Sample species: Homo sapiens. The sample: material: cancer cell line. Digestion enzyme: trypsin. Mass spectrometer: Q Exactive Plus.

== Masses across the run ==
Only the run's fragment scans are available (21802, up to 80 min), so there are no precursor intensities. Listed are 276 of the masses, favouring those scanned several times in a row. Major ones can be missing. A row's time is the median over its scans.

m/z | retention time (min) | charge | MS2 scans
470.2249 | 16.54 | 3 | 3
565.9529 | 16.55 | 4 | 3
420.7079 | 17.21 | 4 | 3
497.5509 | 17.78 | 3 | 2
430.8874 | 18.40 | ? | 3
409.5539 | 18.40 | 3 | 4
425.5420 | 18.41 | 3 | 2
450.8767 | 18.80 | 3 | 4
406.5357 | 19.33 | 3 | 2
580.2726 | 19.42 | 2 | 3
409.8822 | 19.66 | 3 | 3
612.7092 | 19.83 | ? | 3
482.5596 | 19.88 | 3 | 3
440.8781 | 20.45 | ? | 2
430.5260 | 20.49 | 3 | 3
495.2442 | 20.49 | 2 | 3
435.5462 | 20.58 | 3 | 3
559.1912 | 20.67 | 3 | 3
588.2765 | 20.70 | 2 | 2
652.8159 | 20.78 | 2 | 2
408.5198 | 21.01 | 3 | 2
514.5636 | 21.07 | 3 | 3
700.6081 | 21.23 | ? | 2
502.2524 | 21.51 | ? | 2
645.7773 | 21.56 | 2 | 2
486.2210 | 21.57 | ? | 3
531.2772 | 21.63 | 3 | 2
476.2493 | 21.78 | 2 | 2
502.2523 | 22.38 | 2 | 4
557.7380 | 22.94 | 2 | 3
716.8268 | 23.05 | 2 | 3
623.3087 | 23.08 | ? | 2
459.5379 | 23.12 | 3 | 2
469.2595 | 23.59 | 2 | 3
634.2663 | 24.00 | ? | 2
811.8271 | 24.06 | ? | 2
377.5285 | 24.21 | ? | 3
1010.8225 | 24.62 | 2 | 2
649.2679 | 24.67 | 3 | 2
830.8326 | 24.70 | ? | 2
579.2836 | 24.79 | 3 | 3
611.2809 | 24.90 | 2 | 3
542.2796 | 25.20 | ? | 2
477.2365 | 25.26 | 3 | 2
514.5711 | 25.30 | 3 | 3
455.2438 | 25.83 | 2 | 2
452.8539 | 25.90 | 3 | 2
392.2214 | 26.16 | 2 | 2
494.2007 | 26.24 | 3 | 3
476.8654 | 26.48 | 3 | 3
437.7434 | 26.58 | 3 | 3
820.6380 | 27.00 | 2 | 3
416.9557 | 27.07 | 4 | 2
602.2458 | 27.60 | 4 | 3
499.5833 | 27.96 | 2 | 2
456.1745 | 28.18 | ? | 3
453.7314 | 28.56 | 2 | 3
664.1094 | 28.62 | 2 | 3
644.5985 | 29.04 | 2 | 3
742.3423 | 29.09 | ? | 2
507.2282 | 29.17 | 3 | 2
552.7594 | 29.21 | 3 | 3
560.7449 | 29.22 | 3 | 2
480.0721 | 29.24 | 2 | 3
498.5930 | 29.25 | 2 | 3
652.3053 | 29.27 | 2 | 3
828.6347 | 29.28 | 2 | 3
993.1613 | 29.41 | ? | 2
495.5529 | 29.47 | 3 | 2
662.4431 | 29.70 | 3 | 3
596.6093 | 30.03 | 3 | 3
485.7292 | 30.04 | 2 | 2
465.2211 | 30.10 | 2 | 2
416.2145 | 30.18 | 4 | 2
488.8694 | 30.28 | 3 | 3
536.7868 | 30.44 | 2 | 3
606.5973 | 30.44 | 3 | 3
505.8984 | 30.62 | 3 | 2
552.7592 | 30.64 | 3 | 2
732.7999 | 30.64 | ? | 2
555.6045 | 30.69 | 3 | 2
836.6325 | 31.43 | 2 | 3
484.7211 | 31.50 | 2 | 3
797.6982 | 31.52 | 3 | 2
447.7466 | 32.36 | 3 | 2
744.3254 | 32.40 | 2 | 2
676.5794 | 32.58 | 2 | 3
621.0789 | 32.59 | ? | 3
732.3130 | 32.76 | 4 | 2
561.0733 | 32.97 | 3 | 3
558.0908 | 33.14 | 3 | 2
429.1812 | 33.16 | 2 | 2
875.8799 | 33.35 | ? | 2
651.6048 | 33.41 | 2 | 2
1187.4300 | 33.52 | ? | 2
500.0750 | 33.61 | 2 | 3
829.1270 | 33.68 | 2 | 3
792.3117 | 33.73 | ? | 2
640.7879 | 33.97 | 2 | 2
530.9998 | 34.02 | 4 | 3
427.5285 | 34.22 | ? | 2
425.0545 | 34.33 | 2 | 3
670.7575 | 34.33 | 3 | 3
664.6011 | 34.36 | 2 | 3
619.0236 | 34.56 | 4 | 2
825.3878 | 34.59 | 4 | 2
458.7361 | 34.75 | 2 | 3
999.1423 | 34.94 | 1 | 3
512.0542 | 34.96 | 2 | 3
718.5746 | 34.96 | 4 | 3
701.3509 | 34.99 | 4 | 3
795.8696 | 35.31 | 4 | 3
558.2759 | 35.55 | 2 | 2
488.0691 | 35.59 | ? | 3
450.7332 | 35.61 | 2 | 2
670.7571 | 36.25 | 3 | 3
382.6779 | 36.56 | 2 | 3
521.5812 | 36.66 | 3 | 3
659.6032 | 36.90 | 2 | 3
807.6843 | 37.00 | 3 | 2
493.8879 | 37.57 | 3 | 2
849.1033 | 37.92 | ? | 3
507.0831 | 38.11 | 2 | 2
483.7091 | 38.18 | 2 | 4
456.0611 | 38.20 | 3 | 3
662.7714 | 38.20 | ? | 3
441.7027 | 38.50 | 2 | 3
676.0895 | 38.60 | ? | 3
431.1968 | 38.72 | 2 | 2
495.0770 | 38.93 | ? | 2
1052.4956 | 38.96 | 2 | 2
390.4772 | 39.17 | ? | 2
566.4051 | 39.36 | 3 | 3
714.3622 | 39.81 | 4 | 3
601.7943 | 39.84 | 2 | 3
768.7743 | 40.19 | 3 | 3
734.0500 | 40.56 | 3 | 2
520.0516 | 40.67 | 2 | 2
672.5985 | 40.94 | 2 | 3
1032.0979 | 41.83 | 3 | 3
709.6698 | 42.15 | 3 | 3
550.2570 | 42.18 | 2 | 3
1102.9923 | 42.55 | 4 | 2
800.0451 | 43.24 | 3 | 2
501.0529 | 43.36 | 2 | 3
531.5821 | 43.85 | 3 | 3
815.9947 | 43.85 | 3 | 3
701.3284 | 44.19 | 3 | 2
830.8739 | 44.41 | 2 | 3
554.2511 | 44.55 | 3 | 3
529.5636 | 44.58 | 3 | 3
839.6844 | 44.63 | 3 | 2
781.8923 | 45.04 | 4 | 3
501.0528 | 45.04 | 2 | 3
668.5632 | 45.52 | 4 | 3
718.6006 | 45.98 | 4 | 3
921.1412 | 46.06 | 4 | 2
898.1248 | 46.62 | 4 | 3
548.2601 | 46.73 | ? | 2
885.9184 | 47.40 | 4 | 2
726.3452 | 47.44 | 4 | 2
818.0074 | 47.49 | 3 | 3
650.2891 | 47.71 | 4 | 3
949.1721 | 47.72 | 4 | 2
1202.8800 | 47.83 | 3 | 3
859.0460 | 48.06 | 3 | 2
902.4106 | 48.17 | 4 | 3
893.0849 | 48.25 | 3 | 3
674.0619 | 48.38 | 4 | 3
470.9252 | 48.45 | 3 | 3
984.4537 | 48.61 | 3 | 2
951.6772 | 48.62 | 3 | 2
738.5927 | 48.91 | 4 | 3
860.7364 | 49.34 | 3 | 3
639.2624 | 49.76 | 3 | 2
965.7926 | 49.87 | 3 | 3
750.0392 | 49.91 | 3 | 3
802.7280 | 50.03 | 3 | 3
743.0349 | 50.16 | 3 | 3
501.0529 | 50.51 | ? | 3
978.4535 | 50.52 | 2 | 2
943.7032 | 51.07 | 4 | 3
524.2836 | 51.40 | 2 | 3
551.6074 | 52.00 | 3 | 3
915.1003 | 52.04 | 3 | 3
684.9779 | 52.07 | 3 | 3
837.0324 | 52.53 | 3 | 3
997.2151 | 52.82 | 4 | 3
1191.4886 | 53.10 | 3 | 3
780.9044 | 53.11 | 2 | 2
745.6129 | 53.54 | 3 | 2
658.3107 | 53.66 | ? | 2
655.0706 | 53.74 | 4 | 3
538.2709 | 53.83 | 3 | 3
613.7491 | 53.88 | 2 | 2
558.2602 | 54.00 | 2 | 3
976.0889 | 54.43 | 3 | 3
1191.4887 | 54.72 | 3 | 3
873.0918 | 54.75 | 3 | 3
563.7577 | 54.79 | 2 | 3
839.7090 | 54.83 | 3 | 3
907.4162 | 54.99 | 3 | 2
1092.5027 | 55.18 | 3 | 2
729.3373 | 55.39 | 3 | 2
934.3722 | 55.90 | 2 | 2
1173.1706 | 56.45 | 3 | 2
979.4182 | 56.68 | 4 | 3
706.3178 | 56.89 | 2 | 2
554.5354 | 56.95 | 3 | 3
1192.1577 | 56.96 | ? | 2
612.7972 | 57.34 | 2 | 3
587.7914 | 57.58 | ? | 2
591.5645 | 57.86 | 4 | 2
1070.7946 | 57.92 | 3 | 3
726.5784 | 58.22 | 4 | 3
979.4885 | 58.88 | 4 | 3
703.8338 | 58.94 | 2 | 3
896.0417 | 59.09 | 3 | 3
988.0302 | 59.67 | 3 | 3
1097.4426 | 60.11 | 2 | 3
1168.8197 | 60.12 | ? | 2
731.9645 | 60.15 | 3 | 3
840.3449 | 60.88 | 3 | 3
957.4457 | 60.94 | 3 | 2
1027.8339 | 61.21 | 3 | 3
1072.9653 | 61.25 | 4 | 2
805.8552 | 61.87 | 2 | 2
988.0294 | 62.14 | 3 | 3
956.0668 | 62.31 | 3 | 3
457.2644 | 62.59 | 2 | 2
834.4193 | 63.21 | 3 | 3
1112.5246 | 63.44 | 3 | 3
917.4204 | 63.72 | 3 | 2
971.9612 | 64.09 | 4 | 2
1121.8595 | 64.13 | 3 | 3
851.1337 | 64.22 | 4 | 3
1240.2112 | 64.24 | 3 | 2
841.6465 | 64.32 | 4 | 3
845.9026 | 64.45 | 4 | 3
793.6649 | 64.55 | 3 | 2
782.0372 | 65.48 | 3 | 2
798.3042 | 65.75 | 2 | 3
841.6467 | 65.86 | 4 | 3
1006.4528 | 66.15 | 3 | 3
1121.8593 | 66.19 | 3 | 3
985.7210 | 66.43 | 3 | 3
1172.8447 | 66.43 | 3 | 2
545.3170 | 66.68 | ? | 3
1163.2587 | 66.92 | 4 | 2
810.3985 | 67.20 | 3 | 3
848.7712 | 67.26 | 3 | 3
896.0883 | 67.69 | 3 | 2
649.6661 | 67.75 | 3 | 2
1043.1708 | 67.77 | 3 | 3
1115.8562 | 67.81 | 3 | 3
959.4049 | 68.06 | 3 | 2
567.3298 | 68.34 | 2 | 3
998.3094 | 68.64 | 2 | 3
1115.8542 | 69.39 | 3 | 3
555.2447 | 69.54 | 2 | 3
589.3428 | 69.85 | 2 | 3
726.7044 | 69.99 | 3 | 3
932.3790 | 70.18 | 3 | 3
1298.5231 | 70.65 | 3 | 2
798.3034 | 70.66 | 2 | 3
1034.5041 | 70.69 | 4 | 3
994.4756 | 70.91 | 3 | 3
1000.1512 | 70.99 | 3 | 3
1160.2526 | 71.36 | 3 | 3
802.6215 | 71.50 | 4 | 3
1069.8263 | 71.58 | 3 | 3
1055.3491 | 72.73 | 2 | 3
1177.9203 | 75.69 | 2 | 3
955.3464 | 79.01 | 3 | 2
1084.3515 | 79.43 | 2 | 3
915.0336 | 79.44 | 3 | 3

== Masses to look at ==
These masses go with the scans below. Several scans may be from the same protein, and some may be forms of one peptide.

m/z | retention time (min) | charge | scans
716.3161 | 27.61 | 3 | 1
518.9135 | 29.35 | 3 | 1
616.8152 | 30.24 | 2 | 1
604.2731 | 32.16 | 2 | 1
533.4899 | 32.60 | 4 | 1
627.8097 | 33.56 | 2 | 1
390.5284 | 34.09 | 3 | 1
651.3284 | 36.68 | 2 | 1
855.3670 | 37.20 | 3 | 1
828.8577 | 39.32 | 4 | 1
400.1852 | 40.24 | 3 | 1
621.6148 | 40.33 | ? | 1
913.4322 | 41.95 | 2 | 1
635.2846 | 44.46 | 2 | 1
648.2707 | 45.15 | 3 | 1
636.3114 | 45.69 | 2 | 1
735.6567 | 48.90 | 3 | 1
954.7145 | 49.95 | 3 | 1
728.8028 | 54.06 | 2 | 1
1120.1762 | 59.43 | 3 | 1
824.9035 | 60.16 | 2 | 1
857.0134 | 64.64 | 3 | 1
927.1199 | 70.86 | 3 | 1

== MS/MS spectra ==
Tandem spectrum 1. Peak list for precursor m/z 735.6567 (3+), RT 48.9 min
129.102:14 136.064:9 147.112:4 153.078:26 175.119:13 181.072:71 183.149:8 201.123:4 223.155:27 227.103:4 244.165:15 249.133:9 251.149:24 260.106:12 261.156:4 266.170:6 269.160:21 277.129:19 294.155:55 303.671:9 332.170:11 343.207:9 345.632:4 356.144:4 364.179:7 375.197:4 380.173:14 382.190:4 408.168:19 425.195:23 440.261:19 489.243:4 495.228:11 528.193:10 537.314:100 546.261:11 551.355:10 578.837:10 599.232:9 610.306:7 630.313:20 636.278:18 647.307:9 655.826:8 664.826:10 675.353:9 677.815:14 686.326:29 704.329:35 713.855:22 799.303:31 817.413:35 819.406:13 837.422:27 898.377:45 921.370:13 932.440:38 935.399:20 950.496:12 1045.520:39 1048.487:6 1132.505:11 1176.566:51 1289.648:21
Sequence: APEEGDAEVMQLGSSS[Phospho]PPPAR (prob. 0.75); or APEEGDAEVMQLGS[Phospho]SSPPPAR (prob. 0.15); or APEEGDAEVMQLGSS[Phospho]SPPPAR (prob. 0.10)
Source protein: PWWP domain-containing protein 2B (PWWP2B, Q6NUJ5)
Peak labels (first sequence):
ion	m/z
y1	175.119
y3	343.207
y4	440.261
y5	537.314
y5++	269.160
y9	935.399
y10	1048.487
b6	599.232
b8	799.303
b9	898.377
y6-H3PO4++	303.671
y9-H3PO4	837.422
y10-H3PO4	950.496
PEE internal	356.144
PEEGD internal	528.193

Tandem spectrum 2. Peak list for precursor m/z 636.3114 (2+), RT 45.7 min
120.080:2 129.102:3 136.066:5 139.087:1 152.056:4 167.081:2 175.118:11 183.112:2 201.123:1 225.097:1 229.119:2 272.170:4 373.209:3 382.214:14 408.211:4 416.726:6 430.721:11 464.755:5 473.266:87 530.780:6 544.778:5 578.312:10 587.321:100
Sequence: no peptide assigned

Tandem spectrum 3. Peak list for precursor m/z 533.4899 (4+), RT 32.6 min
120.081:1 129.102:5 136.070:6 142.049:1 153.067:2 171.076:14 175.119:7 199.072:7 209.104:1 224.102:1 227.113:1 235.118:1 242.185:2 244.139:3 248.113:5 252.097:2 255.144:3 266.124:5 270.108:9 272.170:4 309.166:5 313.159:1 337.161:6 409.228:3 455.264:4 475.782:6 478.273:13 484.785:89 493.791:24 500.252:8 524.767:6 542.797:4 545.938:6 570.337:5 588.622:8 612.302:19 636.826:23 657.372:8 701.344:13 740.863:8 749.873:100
Sequence: S[Phospho]EAGAHPEGMEGATRPGLQR (prob. 0.99)
Source protein: S-geranylgeranyl-glutathione receptor P2RY8 (P2RY8, Q86VZ1)
Peak labels:
ion	m/z
y1	175.119
y5	570.337
y9++	478.273
y10++	542.797
y12++	636.826
y13++	701.344
y14++	749.873
y14+++	500.252
y15+++	545.938
y17+++	588.622
y18+++	612.302
y14-H2O++	740.863
b2-H3PO4	199.072
b3-H3PO4	270.108
AH internal	209.104
HP internal	235.118
GAH internal	266.124
AGAH internal	337.161

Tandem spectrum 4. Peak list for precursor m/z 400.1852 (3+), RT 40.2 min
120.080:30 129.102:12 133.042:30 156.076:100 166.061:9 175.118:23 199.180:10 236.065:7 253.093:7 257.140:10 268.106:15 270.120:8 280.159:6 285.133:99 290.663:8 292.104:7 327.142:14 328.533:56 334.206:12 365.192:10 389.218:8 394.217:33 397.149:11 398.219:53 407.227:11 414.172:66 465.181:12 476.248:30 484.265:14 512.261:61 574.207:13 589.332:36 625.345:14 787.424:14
Sequence: FHINLC[Carbamidomethyl]SGNH (prob. 0.99)
Source protein: Galectin-9 (LGALS9, O00182)
Peak labels:
ion	m/z
y1	156.076
y2	270.120
y3	327.142
y4	414.172
y5	574.207
b2	285.133
b3	398.219
b4	512.261
b5	625.345
y2-NH3	253.093
y4-NH3	397.149
a2	257.140
a4	484.265
HIN internal	365.192
imm. F	120.080
imm. C(cam)	133.042

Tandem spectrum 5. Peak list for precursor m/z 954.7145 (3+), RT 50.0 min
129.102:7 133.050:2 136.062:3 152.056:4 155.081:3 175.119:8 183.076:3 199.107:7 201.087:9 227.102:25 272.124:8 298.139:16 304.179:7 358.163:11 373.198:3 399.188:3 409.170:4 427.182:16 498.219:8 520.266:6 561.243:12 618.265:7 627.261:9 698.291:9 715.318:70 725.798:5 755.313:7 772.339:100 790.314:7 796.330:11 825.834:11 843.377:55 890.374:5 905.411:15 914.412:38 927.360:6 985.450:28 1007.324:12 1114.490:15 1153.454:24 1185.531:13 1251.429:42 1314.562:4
Sequence: RFS[Phospho]FC[Carbamidomethyl]C[Carbamidomethyl]SPEPEAEAEAAAGPGPC[Carbamidomethyl]ER (prob. 0.80); or RFSFC[Carbamidomethyl]C[Carbamidomethyl]S[Phospho]PEPEAEAEAAAGPGPC[Carbamidomethyl]ER (prob. 0.20)
Source protein: Sequestosome-1 (SQSTM1, Q13501)
Peak labels (first sequence):
ion	m/z
y1	175.119
y4	561.243
y5	618.265
y6	715.318
y6++	358.163
y7	772.339
y8	843.377
y9	914.412
y10	985.450
y11	1114.490
y12	1185.531
y13	1314.562
b2	304.179
b9	1251.429
y4-H2O++	272.124
y6-NH3	698.291
y7-NH3	755.313
b3-H3PO4	373.198
b4-H3PO4	520.266
b7-H3PO4	927.360
b7-H2O	1007.324
b9-H3PO4	1153.454
b12-H3PO4++	725.798
b13-H3PO4++	790.314
b14-H3PO4++	825.834
GP internal	155.081
EA-H2O internal	183.076
PE-CO internal	199.107
EA internal	201.087
PE internal	227.102
PEA internal	298.139
EPEA internal	427.182
PEAEA internal	498.219
PEAEAE internal	627.261

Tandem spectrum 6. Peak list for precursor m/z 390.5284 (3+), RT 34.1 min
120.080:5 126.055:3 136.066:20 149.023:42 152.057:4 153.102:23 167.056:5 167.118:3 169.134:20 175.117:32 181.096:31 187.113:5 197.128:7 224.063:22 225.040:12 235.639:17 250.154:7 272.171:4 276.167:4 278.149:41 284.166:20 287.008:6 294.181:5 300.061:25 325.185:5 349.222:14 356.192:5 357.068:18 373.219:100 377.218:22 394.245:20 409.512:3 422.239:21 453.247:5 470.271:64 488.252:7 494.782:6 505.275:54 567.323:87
Sequence: T[Phospho]PPVQPPPTR (prob. 0.99)
Source protein: Centrosomal protein CCDC61 (CCDC61, Q9Y6R9)
Peak labels:
ion	m/z
y1	175.117
y2	276.167
y3	373.219
y3++	187.113
y4	470.271
y4++	235.639
y5	567.323
y5++	284.166
y9++	494.782
y3-NH3	356.192
y4-NH3	453.247
b2-H3PO4	181.096
b3-H3PO4	278.149
b4-H3PO4	377.218
b5-H3PO4	505.275
PV-CO internal	169.134
PV internal	197.128
PPV internal	294.181
PVQ internal	325.185
PPVQ internal	422.239

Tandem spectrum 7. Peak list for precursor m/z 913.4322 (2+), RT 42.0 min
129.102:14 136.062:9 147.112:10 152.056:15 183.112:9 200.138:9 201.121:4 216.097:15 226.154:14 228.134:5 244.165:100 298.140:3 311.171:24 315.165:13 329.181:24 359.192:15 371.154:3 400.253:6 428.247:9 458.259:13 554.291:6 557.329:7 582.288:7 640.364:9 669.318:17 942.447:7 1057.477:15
Sequence: LSQVSDSVS[Phospho]GQTVVDPK (prob. 0.35); or LSQVSDS[Phospho]VSGQTVVDPK (prob. 0.25); or LSQVSDSVSGQT[Phospho]VVDPK (prob. 0.25); or LSQVS[Phospho]DSVSGQTVVDPK (prob. 0.10)
Source protein: Pre-mRNA-processing factor 6 (PRPF6, O94906)
Peak labels (first sequence):
ion	m/z
y1	147.112
y2	244.165
y3	359.192
y4	458.259
y5	557.329
b2	201.121
b3	329.181
b4	428.247
y1-H2O	129.102
y2-H2O	226.154
y6-H2O	640.364
b2-H2O	183.112
b3-H2O	311.171
b10-H3PO4	942.447
a4	400.253
QV-CO internal	200.138
SQ internal	216.097
QV internal	228.134
SQV internal	315.165

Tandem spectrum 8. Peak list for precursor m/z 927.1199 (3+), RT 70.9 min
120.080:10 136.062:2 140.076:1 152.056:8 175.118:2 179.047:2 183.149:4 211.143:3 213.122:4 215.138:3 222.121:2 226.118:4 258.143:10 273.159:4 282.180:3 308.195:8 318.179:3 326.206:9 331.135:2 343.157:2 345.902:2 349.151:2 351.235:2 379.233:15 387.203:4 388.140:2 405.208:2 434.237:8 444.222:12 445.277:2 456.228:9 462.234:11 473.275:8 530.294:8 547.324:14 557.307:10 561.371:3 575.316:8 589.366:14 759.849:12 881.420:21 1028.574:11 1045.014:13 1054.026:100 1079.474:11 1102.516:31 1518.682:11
Sequence: SGLFGLPPLAPLPQVDES[Phospho]PVNDSHGR (prob. 0.90)
Source protein: PWWP domain-containing protein 2B (PWWP2B, Q6NUJ5)
Peak labels:
ion	m/z
y1	175.118
y4	456.228
y6++	343.157
y8	881.420
b3	258.143
b4	405.208
b5	462.234
b6	575.316
y10-H3PO4	1079.474
y14-H3PO4	1518.682
y14-H3PO4++	759.849
y20-H3PO4++	1054.026
b4-H2O	387.203
b5-H2O	444.222
b6-H2O	557.307
a5	434.237
a6	547.324
LP-CO internal	183.149
LP internal	211.143
PQ internal	226.118
PLA internal	282.180
LPP internal	308.195
GLF internal	318.179
PPLA internal	379.233
PPLAPL internal	589.366
imm. F	120.080

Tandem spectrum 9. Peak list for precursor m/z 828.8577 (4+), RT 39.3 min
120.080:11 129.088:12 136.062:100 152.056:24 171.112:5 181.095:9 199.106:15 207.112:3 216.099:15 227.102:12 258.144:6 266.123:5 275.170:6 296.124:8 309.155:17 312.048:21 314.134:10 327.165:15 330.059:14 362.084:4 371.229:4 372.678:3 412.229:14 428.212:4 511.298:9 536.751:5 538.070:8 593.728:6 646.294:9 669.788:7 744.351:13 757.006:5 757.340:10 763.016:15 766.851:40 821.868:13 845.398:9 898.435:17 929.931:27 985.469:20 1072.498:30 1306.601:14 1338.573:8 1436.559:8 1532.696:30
Sequence: TNSDSALHQSTMT[Phospho]PTQPESFSSGSQDVHQK (prob. 0.20); or TNSDSALHQS[Phospho]TMTPTQPESFSSGSQDVHQK (prob. 0.20); or TNSDS[Phospho]ALHQSTMTPTQPESFSSGSQDVHQK (prob. 0.20); or TNS[Phospho]DSALHQSTMTPTQPESFSSGSQDVHQK (prob. 0.15); or something unlisted (prob. 0.25)
Source protein: CREB-regulated transcription coactivator 1 (CRTC1, Q6UUV9), if the peptide is right
Peak labels (first sequence):
ion	m/z
y2	275.170
y3	412.229
y4	511.298
y8	898.435
y9	985.469
y10	1072.498
y10++	536.751
y12	1306.601
y14	1532.696
y14++	766.851
y17++	929.931
b2	216.099
y2-NH3	258.144
y15-H2O++	821.868
b13-H2O	1436.559
PT-CO internal	171.112
PT-H2O internal	181.095
PT internal	199.106
PE internal	227.102
HQ internal	266.123
PES-H2O internal	296.124
PTQ-H2O internal	309.155
PES internal	314.134
PTQ internal	327.165
imm. F	120.080

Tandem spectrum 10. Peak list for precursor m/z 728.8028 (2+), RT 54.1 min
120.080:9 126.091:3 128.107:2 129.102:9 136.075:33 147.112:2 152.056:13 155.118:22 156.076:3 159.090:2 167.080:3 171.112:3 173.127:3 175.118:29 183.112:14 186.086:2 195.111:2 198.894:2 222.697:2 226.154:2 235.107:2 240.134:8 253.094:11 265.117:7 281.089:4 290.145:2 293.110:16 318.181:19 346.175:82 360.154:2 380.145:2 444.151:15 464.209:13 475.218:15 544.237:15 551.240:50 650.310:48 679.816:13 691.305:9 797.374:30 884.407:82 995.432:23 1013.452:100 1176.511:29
Sequence: S[Phospho]LYESFVSSSDR (prob. 0.99)
Source protein: Negative elongation factor E (NELFE, P18615)
Peak labels:
ion	m/z
y1	175.118
y2	290.145
y4	464.209
y5	551.240
y6	650.310
y7	797.374
y8	884.407
y9	1013.452
y10	1176.511
b2	281.089
b3	444.151
y3-NH3	360.154
y9-H2O	995.432
b2-H3PO4	183.112
b3-H3PO4	346.175
b4-H3PO4	475.218
a2	253.094
prec-H3PO4++	679.816
SF internal	235.107
YE-CO internal	265.117
YE internal	293.110
YES internal	380.145
imm. F	120.080
imm. Y	136.075

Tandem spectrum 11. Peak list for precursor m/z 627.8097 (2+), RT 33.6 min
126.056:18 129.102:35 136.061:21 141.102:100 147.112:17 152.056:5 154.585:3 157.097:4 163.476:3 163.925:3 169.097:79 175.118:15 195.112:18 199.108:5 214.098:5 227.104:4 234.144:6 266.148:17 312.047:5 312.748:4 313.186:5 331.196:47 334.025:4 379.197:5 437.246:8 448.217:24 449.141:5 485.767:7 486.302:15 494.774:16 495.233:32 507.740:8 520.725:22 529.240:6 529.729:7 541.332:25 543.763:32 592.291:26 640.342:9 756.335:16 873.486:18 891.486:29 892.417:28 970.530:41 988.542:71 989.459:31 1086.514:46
Sequence: APPPPSS[Phospho]PLPSK (prob. 0.75); or APPPPS[Phospho]SPLPSK (prob. 0.25)
Source protein: Ubiquitin-associated protein 2-like (UBAP2L, Q14157)
Peak labels (first sequence):
ion	m/z
y1	147.112
y2	234.144
y3	331.196
y5	541.332
y8	892.417
y9	989.459
y9++	495.233
y10	1086.514
y10++	543.763
y11++	592.291
b2	169.097
b3	266.148
y1-H2O	129.102
y3-H2O	313.186
y9-H3PO4	891.486
y10-H3PO4	988.542
y10-H3PO4++	494.774
a2	141.102
PP internal	195.112
PPPS internal	379.197
PPSS[Phospho] internal	449.141

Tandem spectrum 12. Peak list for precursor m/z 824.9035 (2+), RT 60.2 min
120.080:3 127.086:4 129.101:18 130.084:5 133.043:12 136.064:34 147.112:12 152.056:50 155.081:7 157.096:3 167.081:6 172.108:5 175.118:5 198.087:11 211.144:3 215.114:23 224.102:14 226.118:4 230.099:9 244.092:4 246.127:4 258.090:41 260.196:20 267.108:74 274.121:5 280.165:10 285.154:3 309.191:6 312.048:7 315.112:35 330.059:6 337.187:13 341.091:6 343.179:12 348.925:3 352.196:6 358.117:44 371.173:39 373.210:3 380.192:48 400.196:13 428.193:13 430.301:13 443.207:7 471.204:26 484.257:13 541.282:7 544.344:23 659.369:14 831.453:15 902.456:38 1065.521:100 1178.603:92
Sequence: [Carbamyl]-GPC[Carbamidomethyl]IIYNEDNGIIK (prob. 0.80); or something unlisted (prob. 0.20)
Source protein: Large ribosomal subunit protein uL4 (RPL4, P36578), if the peptide is right
Peak labels:
ion	m/z
y1	147.112
y2	260.196
y4	430.301
y5	544.344
y6	659.369
y8	902.456
y9	1065.521
y10	1178.603
b2	198.087
b3	358.117
b4	471.204
y1-H2O	129.101
y1-NH3	130.084
a4	443.207
NE internal	244.092
C[Carbamidomethyl]I-CO internal	246.127
PC[Carbamidomethyl] internal	258.090
C[Carbamidomethyl]I internal	274.121
NGI internal	285.154
PC[Carbamidomethyl]I internal	371.173
PC[Carbamidomethyl]II internal	484.257
imm. C(cam)	133.043

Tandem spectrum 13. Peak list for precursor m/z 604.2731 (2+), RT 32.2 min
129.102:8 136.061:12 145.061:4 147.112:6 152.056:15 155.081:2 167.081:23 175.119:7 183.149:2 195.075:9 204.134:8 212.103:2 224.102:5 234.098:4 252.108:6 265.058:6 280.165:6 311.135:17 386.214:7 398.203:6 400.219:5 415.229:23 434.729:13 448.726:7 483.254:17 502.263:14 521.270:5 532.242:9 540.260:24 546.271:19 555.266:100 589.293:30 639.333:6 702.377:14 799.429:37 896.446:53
Sequence: SGPS[Phospho]PLSSPNGK (prob. 0.99)
Source protein: Ankyrin repeat domain-containing protein 17 (ANKRD17, O75179)
Peak labels:
ion	m/z
y1	147.112
y2	204.134
y4	415.229
y5	502.263
y6	589.293
y7	702.377
y8	799.429
y8++	400.219
y10++	532.242
b2	145.061
y1-H2O	129.102
y4-NH3	398.203
y9-H3PO4++	434.729
y10-H3PO4++	483.254
b3-H2O	224.102
b4-H3PO4	311.135
b6-H3PO4	521.270
GP internal	155.081
PN internal	212.103
PS[Phospho] internal	265.058

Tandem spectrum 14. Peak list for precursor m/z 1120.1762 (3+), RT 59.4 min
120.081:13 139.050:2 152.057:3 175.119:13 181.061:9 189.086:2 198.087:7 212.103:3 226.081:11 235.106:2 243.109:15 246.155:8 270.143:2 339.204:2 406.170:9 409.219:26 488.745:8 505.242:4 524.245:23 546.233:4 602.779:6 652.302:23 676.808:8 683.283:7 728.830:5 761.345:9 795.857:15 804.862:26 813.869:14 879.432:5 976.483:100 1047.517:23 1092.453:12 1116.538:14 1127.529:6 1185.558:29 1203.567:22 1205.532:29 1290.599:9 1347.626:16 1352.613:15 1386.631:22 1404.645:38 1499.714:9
Sequence: QNPTVGSHC[Carbamidomethyl]AGLFSTSVLGGSSS[Phospho]APNLQDYAR (prob. 0.70); or QNPTVGSHC[Carbamidomethyl]AGLFSTSVLGGSS[Phospho]SAPNLQDYAR (prob. 0.15); or something unlisted (prob. 0.15)
Source protein: Inositol hexakisphosphate and diphosphoinositol-pentakisphosphate kinase 2 (PPIP5K2, O43314)
Peak labels (first sequence):
ion	m/z
y1	175.119
y2	246.155
y3	409.219
y4	524.245
y5	652.302
y7	879.432
y8	976.483
y8++	488.745
y9	1047.517
b2	243.109
b14++	728.830
y10-H3PO4	1116.538
y11-H3PO4	1203.567
y12-H3PO4	1290.599
y13-H3PO4	1347.626
y14-H3PO4	1404.645
b2-NH3	226.081
b11-NH3	1092.453
b11-H2O++	546.233
b12-NH3	1205.532
b12-H2O++	602.779
b13-NH3	1352.613
b13-NH3++	676.808
b16-H2O++	813.869
ST internal	189.086
NP internal	212.103
FS internal	235.106
imm. F	120.081

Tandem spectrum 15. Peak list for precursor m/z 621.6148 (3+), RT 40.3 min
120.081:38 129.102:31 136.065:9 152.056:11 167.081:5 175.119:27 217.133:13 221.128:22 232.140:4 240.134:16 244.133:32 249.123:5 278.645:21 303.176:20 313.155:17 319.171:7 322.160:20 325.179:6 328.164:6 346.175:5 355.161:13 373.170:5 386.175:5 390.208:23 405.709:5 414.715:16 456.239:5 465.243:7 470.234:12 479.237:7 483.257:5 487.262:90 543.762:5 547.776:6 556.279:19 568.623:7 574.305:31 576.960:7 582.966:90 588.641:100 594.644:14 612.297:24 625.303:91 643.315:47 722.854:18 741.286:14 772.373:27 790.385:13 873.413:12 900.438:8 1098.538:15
Sequence: EKDKEPFTFSS[Phospho]PASGR (prob. 0.99)
Source protein: Transcription initiation factor TFIID subunit 2 (TAF2, Q6P1X5)
Peak labels:
ion	m/z
y1	175.119
y2	232.140
y3	319.171
y4	390.208
y5	487.262
y5++	244.133
y7	741.286
b3	373.170
y5-NH3	470.234
y6-H3PO4	556.279
y6-H3PO4++	278.645
y7-H3PO4	643.315
y7-H3PO4++	322.160
y8-H3PO4	790.385
b2-H2O	240.134
b3-H2O	355.161
b4-H2O	483.257
b5-H2O	612.297
b8-H2O++	479.237
FT-CO internal	221.128
FT internal	249.123
PFT-H2O internal	328.164
PFT internal	346.175
imm. F	120.081

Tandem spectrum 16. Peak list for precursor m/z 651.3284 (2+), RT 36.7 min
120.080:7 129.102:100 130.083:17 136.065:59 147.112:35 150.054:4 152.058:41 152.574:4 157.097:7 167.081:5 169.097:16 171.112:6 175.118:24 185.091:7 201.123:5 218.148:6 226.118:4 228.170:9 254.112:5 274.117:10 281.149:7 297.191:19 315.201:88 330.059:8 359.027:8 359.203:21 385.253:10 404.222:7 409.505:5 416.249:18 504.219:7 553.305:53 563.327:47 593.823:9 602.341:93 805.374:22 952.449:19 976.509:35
Sequence: KVS[Phospho]LNTYTPAK (prob. 0.90); or KVSLNT[Phospho]YTPAK (prob. 0.05)
Source protein: Inositol hexakisphosphate and diphosphoinositol-pentakisphosphate kinase 2 (PPIP5K2, O43314)
Peak labels (first sequence):
ion	m/z
y1	147.112
y2	218.148
y3	315.201
y4	416.249
b2	228.170
y1-H2O	129.102
y2-NH3	201.123
y9-H3PO4	976.509
b3-H3PO4	297.191
prec-H3PO4++	602.341

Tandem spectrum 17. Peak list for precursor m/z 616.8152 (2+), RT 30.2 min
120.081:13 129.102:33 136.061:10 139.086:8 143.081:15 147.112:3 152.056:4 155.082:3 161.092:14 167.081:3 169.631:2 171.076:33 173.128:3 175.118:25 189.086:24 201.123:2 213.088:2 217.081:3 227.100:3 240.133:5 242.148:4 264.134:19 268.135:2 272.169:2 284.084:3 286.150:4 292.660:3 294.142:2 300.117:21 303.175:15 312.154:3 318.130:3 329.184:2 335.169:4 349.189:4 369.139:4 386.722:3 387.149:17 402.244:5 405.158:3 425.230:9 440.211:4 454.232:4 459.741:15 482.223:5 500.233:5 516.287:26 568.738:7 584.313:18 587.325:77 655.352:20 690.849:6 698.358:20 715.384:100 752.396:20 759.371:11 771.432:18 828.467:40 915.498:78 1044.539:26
Sequence: STESLQANVQR (prob. 0.99)
Source protein: Large ribosomal subunit protein eL13 (RPL13, P26373)
Peak labels:
ion	m/z
y1	175.118
y2	303.175
y3	402.244
y4	516.287
y5	587.325
y6	715.384
y7	828.467
y8	915.498
y9	1044.539
b2	189.086
b3	318.130
b4	405.158
y2-NH3	286.150
y6-NH3	698.358
b2-H2O	171.076
b3-H2O	300.117
b4-H2O	387.149
b5-H2O	500.233
a2	161.092
SL-CO internal	173.128
SL internal	201.123
ES internal	217.081
LQ internal	242.148

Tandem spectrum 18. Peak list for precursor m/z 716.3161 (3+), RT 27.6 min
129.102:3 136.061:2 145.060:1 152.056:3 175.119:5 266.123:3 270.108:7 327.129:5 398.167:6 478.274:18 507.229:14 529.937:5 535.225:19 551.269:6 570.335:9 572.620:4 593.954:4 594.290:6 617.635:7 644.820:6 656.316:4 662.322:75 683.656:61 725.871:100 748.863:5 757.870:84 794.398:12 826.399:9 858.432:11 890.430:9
Against scan 3, this peptide measures about 16.00 Da heavier. The peaks in common include that scan's y1, y5 and y9++. Shifted by that mass, divided by the ion's charge: scan 3's y12++ to 644.820, y14++ to 757.870, y17+++ to 593.954, y18+++ to 617.635.
Sequence: S[Phospho]EAGAHPEGM[Oxidation]EGATRPGLQR (prob. 0.90)
Source protein: S-geranylgeranyl-glutathione receptor P2RY8 (P2RY8, Q86VZ1)
Peak labels:
ion	m/z
y1	175.119
y5	570.335
y9++	478.274
y12++	644.820
y14++	757.870
y15++	826.399
y17++	890.430
y17+++	593.954
y18+++	617.635
y14-CH4SO++	725.871
y14-H2O++	748.863
y15-CH4SO++	794.398
y17-CH4SO++	858.432
b3-H3PO4	270.108
b4-H3PO4	327.129
b5-H3PO4	398.167
b6-H3PO4	535.225
prec-H3PO4+++	683.656
GAH internal	266.123
y17+++ isotope	594.290

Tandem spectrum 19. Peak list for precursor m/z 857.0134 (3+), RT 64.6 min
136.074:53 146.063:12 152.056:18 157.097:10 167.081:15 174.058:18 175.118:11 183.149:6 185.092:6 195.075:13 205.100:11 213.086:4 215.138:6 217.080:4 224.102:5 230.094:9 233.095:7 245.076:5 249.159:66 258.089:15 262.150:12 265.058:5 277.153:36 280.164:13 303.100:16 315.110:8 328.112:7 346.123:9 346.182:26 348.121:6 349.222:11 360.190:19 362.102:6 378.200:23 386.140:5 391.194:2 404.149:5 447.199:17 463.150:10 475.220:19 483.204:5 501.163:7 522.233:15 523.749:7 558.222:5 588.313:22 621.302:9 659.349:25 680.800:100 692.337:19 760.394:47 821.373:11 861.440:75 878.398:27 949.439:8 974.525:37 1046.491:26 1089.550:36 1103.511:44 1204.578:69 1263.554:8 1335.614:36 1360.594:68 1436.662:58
Sequence: [Acetyl]-METDES[Phospho]PSPLPC[Carbamidomethyl]GPAGEAVMESR (prob. 0.55); or [Acetyl]-METDESPS[Phospho]PLPC[Carbamidomethyl]GPAGEAVMESR (prob. 0.45)
Source protein: Microprocessor complex subunit DGCR8 (DGCR8, Q8WYQ5)
Peak labels (first sequence):
ion	m/z
y1	175.118
y2	262.150
y3	391.194
y4	522.233
y5	621.302
y6	692.337
y7	821.373
y8	878.398
y9	949.439
y9++	475.220
y10	1046.491
y10++	523.749
y11	1103.511
y13	1360.594
y13++	680.800
b1	174.058
b2	303.100
b3	404.149
b3-H2O	386.140
b4-H2O	501.163
a1	146.063
PC[Carbamidomethyl]G internal	315.110
ETD-H2O internal	328.112
ETD internal	346.123
MES internal	348.121
PC[Carbamidomethyl]GPA internal	483.204

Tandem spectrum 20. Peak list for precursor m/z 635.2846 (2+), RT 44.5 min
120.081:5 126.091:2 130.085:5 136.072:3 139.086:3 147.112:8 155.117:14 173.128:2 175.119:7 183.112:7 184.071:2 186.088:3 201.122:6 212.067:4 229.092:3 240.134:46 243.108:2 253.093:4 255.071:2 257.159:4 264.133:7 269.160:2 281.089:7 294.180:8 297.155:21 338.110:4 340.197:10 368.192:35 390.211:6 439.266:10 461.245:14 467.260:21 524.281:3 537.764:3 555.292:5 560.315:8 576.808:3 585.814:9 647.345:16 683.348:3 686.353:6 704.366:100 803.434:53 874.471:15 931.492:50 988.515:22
Sequence: S[Phospho]NGQRSLELW (prob. 0.95)
Source protein: Hormone-sensitive lipase (LIPE, Q05469)
Peak labels:
ion	m/z
y5	647.345
y6	803.434
y7	931.492
y8	988.515
b2-H3PO4	184.071

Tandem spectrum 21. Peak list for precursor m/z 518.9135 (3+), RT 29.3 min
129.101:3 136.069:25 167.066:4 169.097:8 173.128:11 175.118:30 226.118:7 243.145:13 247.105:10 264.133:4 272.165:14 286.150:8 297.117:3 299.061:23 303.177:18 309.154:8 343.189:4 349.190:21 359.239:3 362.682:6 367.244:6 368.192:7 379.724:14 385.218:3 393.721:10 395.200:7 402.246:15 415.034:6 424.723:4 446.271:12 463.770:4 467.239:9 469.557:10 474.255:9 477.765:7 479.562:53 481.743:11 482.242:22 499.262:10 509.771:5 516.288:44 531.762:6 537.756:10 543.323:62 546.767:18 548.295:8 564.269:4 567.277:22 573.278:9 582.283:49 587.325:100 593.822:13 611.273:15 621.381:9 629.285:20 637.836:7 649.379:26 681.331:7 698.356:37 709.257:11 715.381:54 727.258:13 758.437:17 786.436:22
Sequence: NKS[Phospho]TESLQANVQR (prob. 0.50); or NKST[Phospho]ESLQANVQR (prob. 0.45); or NKSTES[Phospho]LQANVQR (prob. 0.05)
Source protein: Large ribosomal subunit protein eL13 (RPL13, P26373)
Peak labels (first sequence):
ion	m/z
y1	175.118
y2	303.177
y3	402.246
y4	516.288
y5	587.325
y6	715.381
b2	243.145
b6	727.258
y2-NH3	286.150
y3-NH3	385.218
y4-NH3	499.262
y6-NH3	698.356
b2-NH3	226.118
b6-H3PO4	629.285
b6-H2O	709.257

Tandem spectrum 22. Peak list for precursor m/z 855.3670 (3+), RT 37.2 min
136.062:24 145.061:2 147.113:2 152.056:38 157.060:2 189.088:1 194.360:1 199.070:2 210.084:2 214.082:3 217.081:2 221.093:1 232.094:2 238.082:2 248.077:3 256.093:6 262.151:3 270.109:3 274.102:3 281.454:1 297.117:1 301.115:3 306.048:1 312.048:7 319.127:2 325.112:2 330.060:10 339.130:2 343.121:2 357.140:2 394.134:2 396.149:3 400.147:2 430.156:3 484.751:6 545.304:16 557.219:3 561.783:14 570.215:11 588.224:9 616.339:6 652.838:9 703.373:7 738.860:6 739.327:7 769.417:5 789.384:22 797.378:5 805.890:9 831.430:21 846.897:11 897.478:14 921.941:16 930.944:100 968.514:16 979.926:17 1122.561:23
Sequence: SSGSEGTPADTGDLS[Phospho]PGHGASAPSVSR (prob. 0.99)
Source protein: PWWP domain-containing protein 2B (PWWP2B, Q6NUJ5)
Peak labels:
ion	m/z
y2	262.151
y5	545.304
y6	616.339
y7	703.373
y9	831.430
y10++	484.751
y12	1122.561
y12++	561.783
y20++	979.926
b3	232.094
b4	319.127
y14-H3PO4++	652.838
y16-H3PO4++	738.860
y17-H3PO4++	789.384
y18-H3PO4++	846.897
y20-H3PO4++	930.944
b2-H2O	157.060
b3-H2O	214.082
b4-H2O	301.115
b5-H2O	430.156
b7-H2O	588.224
SG internal	145.061
SE-CO internal	189.088
SE-H2O internal	199.070
SE internal	217.081
GSE-H2O internal	256.093
GSE internal	274.102
PADTGD internal	557.219

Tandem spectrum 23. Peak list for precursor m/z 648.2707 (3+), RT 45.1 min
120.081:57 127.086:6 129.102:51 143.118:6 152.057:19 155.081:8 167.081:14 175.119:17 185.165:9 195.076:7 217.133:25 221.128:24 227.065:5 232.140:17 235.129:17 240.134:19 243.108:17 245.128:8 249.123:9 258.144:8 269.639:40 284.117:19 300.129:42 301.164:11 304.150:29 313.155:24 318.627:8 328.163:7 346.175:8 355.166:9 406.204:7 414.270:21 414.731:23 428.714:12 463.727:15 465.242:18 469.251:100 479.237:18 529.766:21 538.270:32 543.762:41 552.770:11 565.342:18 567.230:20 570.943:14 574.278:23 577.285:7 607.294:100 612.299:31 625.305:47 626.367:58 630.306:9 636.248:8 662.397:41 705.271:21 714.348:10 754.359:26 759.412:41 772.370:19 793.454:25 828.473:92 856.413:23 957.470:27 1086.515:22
Compared with scan 15, the neutral mass is about 79.97 Da heavier. The peaks in common include that scan's y1 and y2. Shifted by that mass, divided by the ion's charge: that scan's y5 to 567.230, y5++ to 284.117.
Sequence: EKDKEPFTFSS[Phospho]PAS[Phospho]GR (prob. 0.80); or EKDKEPFT[Phospho]FSSPAS[Phospho]GR (prob. 0.10); or something unlisted (prob. 0.10)
Source protein: Transcription initiation factor TFIID subunit 2 (TAF2, Q6P1X5)
Peak labels (first sequence):
ion	m/z
y1	175.119
y2	232.140
y5	567.230
y5++	284.117
b2	258.144
b5	630.306
y3-H3PO4	301.164
y5-H3PO4	469.251
y5-H3PO4++	235.129
y6-H3PO4	636.248
y6-H3PO4++	318.627
b2-H2O	240.134
b5-H2O	612.299
b7-H2O	856.413
b7-H2O++	428.714
b8-H2O	957.470
b8-H2O++	479.237
b9-H2O++	552.770
PFT-H2O internal	328.163
PFT internal	346.175
imm. F	120.081

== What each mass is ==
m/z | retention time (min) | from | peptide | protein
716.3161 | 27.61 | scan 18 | S[Phospho]EAGAHPEGM[Oxidation]EGATRPGLQR | P2RY8
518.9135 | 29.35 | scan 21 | NKS[Phospho]TESLQANVQR (site uncertain) | RPL13
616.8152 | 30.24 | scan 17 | STESLQANVQR | RPL13
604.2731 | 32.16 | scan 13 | SGPS[Phospho]PLSSPNGK | ANKRD17
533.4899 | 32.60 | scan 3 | S[Phospho]EAGAHPEGMEGATRPGLQR | P2RY8
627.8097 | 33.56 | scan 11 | APPPPSS[Phospho]PLPSK (site uncertain) | UBAP2L
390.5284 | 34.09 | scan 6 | T[Phospho]PPVQPPPTR | CCDC61
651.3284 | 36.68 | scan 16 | KVS[Phospho]LNTYTPAK (site uncertain) | PPIP5K2
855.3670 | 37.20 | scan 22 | SSGSEGTPADTGDLS[Phospho]PGHGASAPSVSR | PWWP2B
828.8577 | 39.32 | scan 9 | TNSDSALHQSTMT[Phospho]PTQPESFSSGSQDVHQK (only a guess) | CRTC1, if the peptide is right
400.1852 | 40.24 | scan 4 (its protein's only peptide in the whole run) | FHINLC[Carbamidomethyl]SGNH | LGALS9 (rests on one peptide)
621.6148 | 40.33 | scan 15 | EKDKEPFTFSS[Phospho]PASGR | TAF2
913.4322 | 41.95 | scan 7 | LSQVSDSVS[Phospho]GQTVVDPK (site uncertain) | PRPF6
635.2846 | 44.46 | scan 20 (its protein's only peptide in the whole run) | S[Phospho]NGQRSLELW | LIPE (rests on one peptide)
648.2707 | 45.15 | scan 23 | EKDKEPFTFSS[Phospho]PAS[Phospho]GR (site uncertain) | TAF2
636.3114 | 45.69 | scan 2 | unassigned | -
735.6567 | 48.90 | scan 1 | APEEGDAEVMQLGSSS[Phospho]PPPAR (site uncertain) | PWWP2B
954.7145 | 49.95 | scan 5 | RFS[Phospho]FC[Carbamidomethyl]C[Carbamidomethyl]SPEPEAEAEAAAGPGPC[Carbamidomethyl]ER (site uncertain) | SQSTM1
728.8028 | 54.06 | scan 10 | S[Phospho]LYESFVSSSDR | NELFE
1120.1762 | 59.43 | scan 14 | QNPTVGSHC[Carbamidomethyl]AGLFSTSVLGGSSS[Phospho]APNLQDYAR (site uncertain) | PPIP5K2
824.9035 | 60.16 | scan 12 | [Carbamyl]-GPC[Carbamidomethyl]IIYNEDNGIIK (uncertain) | RPL4, if the peptide is right
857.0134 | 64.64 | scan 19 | [Acetyl]-METDES[Phospho]PSPLPC[Carbamidomethyl]GPAGEAVMESR (site uncertain) | DGCR8
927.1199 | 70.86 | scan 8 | SGLFGLPPLAPLPQVDES[Phospho]PVNDSHGR | PWWP2B

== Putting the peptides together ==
- Scans 1, 8 and 22: 3 peptides of PWWP domain-containing protein 2B (PWWP2B, Q6NUJ5). These scans cover residues 43-89 and 433-459 of its 590 residues.
- Scans 14 and 16: 2 peptides of Inositol hexakisphosphate and diphosphoinositol-pentakisphosphate kinase 2 (PPIP5K2, O43314). These scans cover residues 1052-1083 and 1178-1188 of its 1243 residues.
- Scans 17 and 21: 2 peptides of Large ribosomal subunit protein eL13 (RPL13, P26373). These scans cover residues 104-116 of its 211 residues.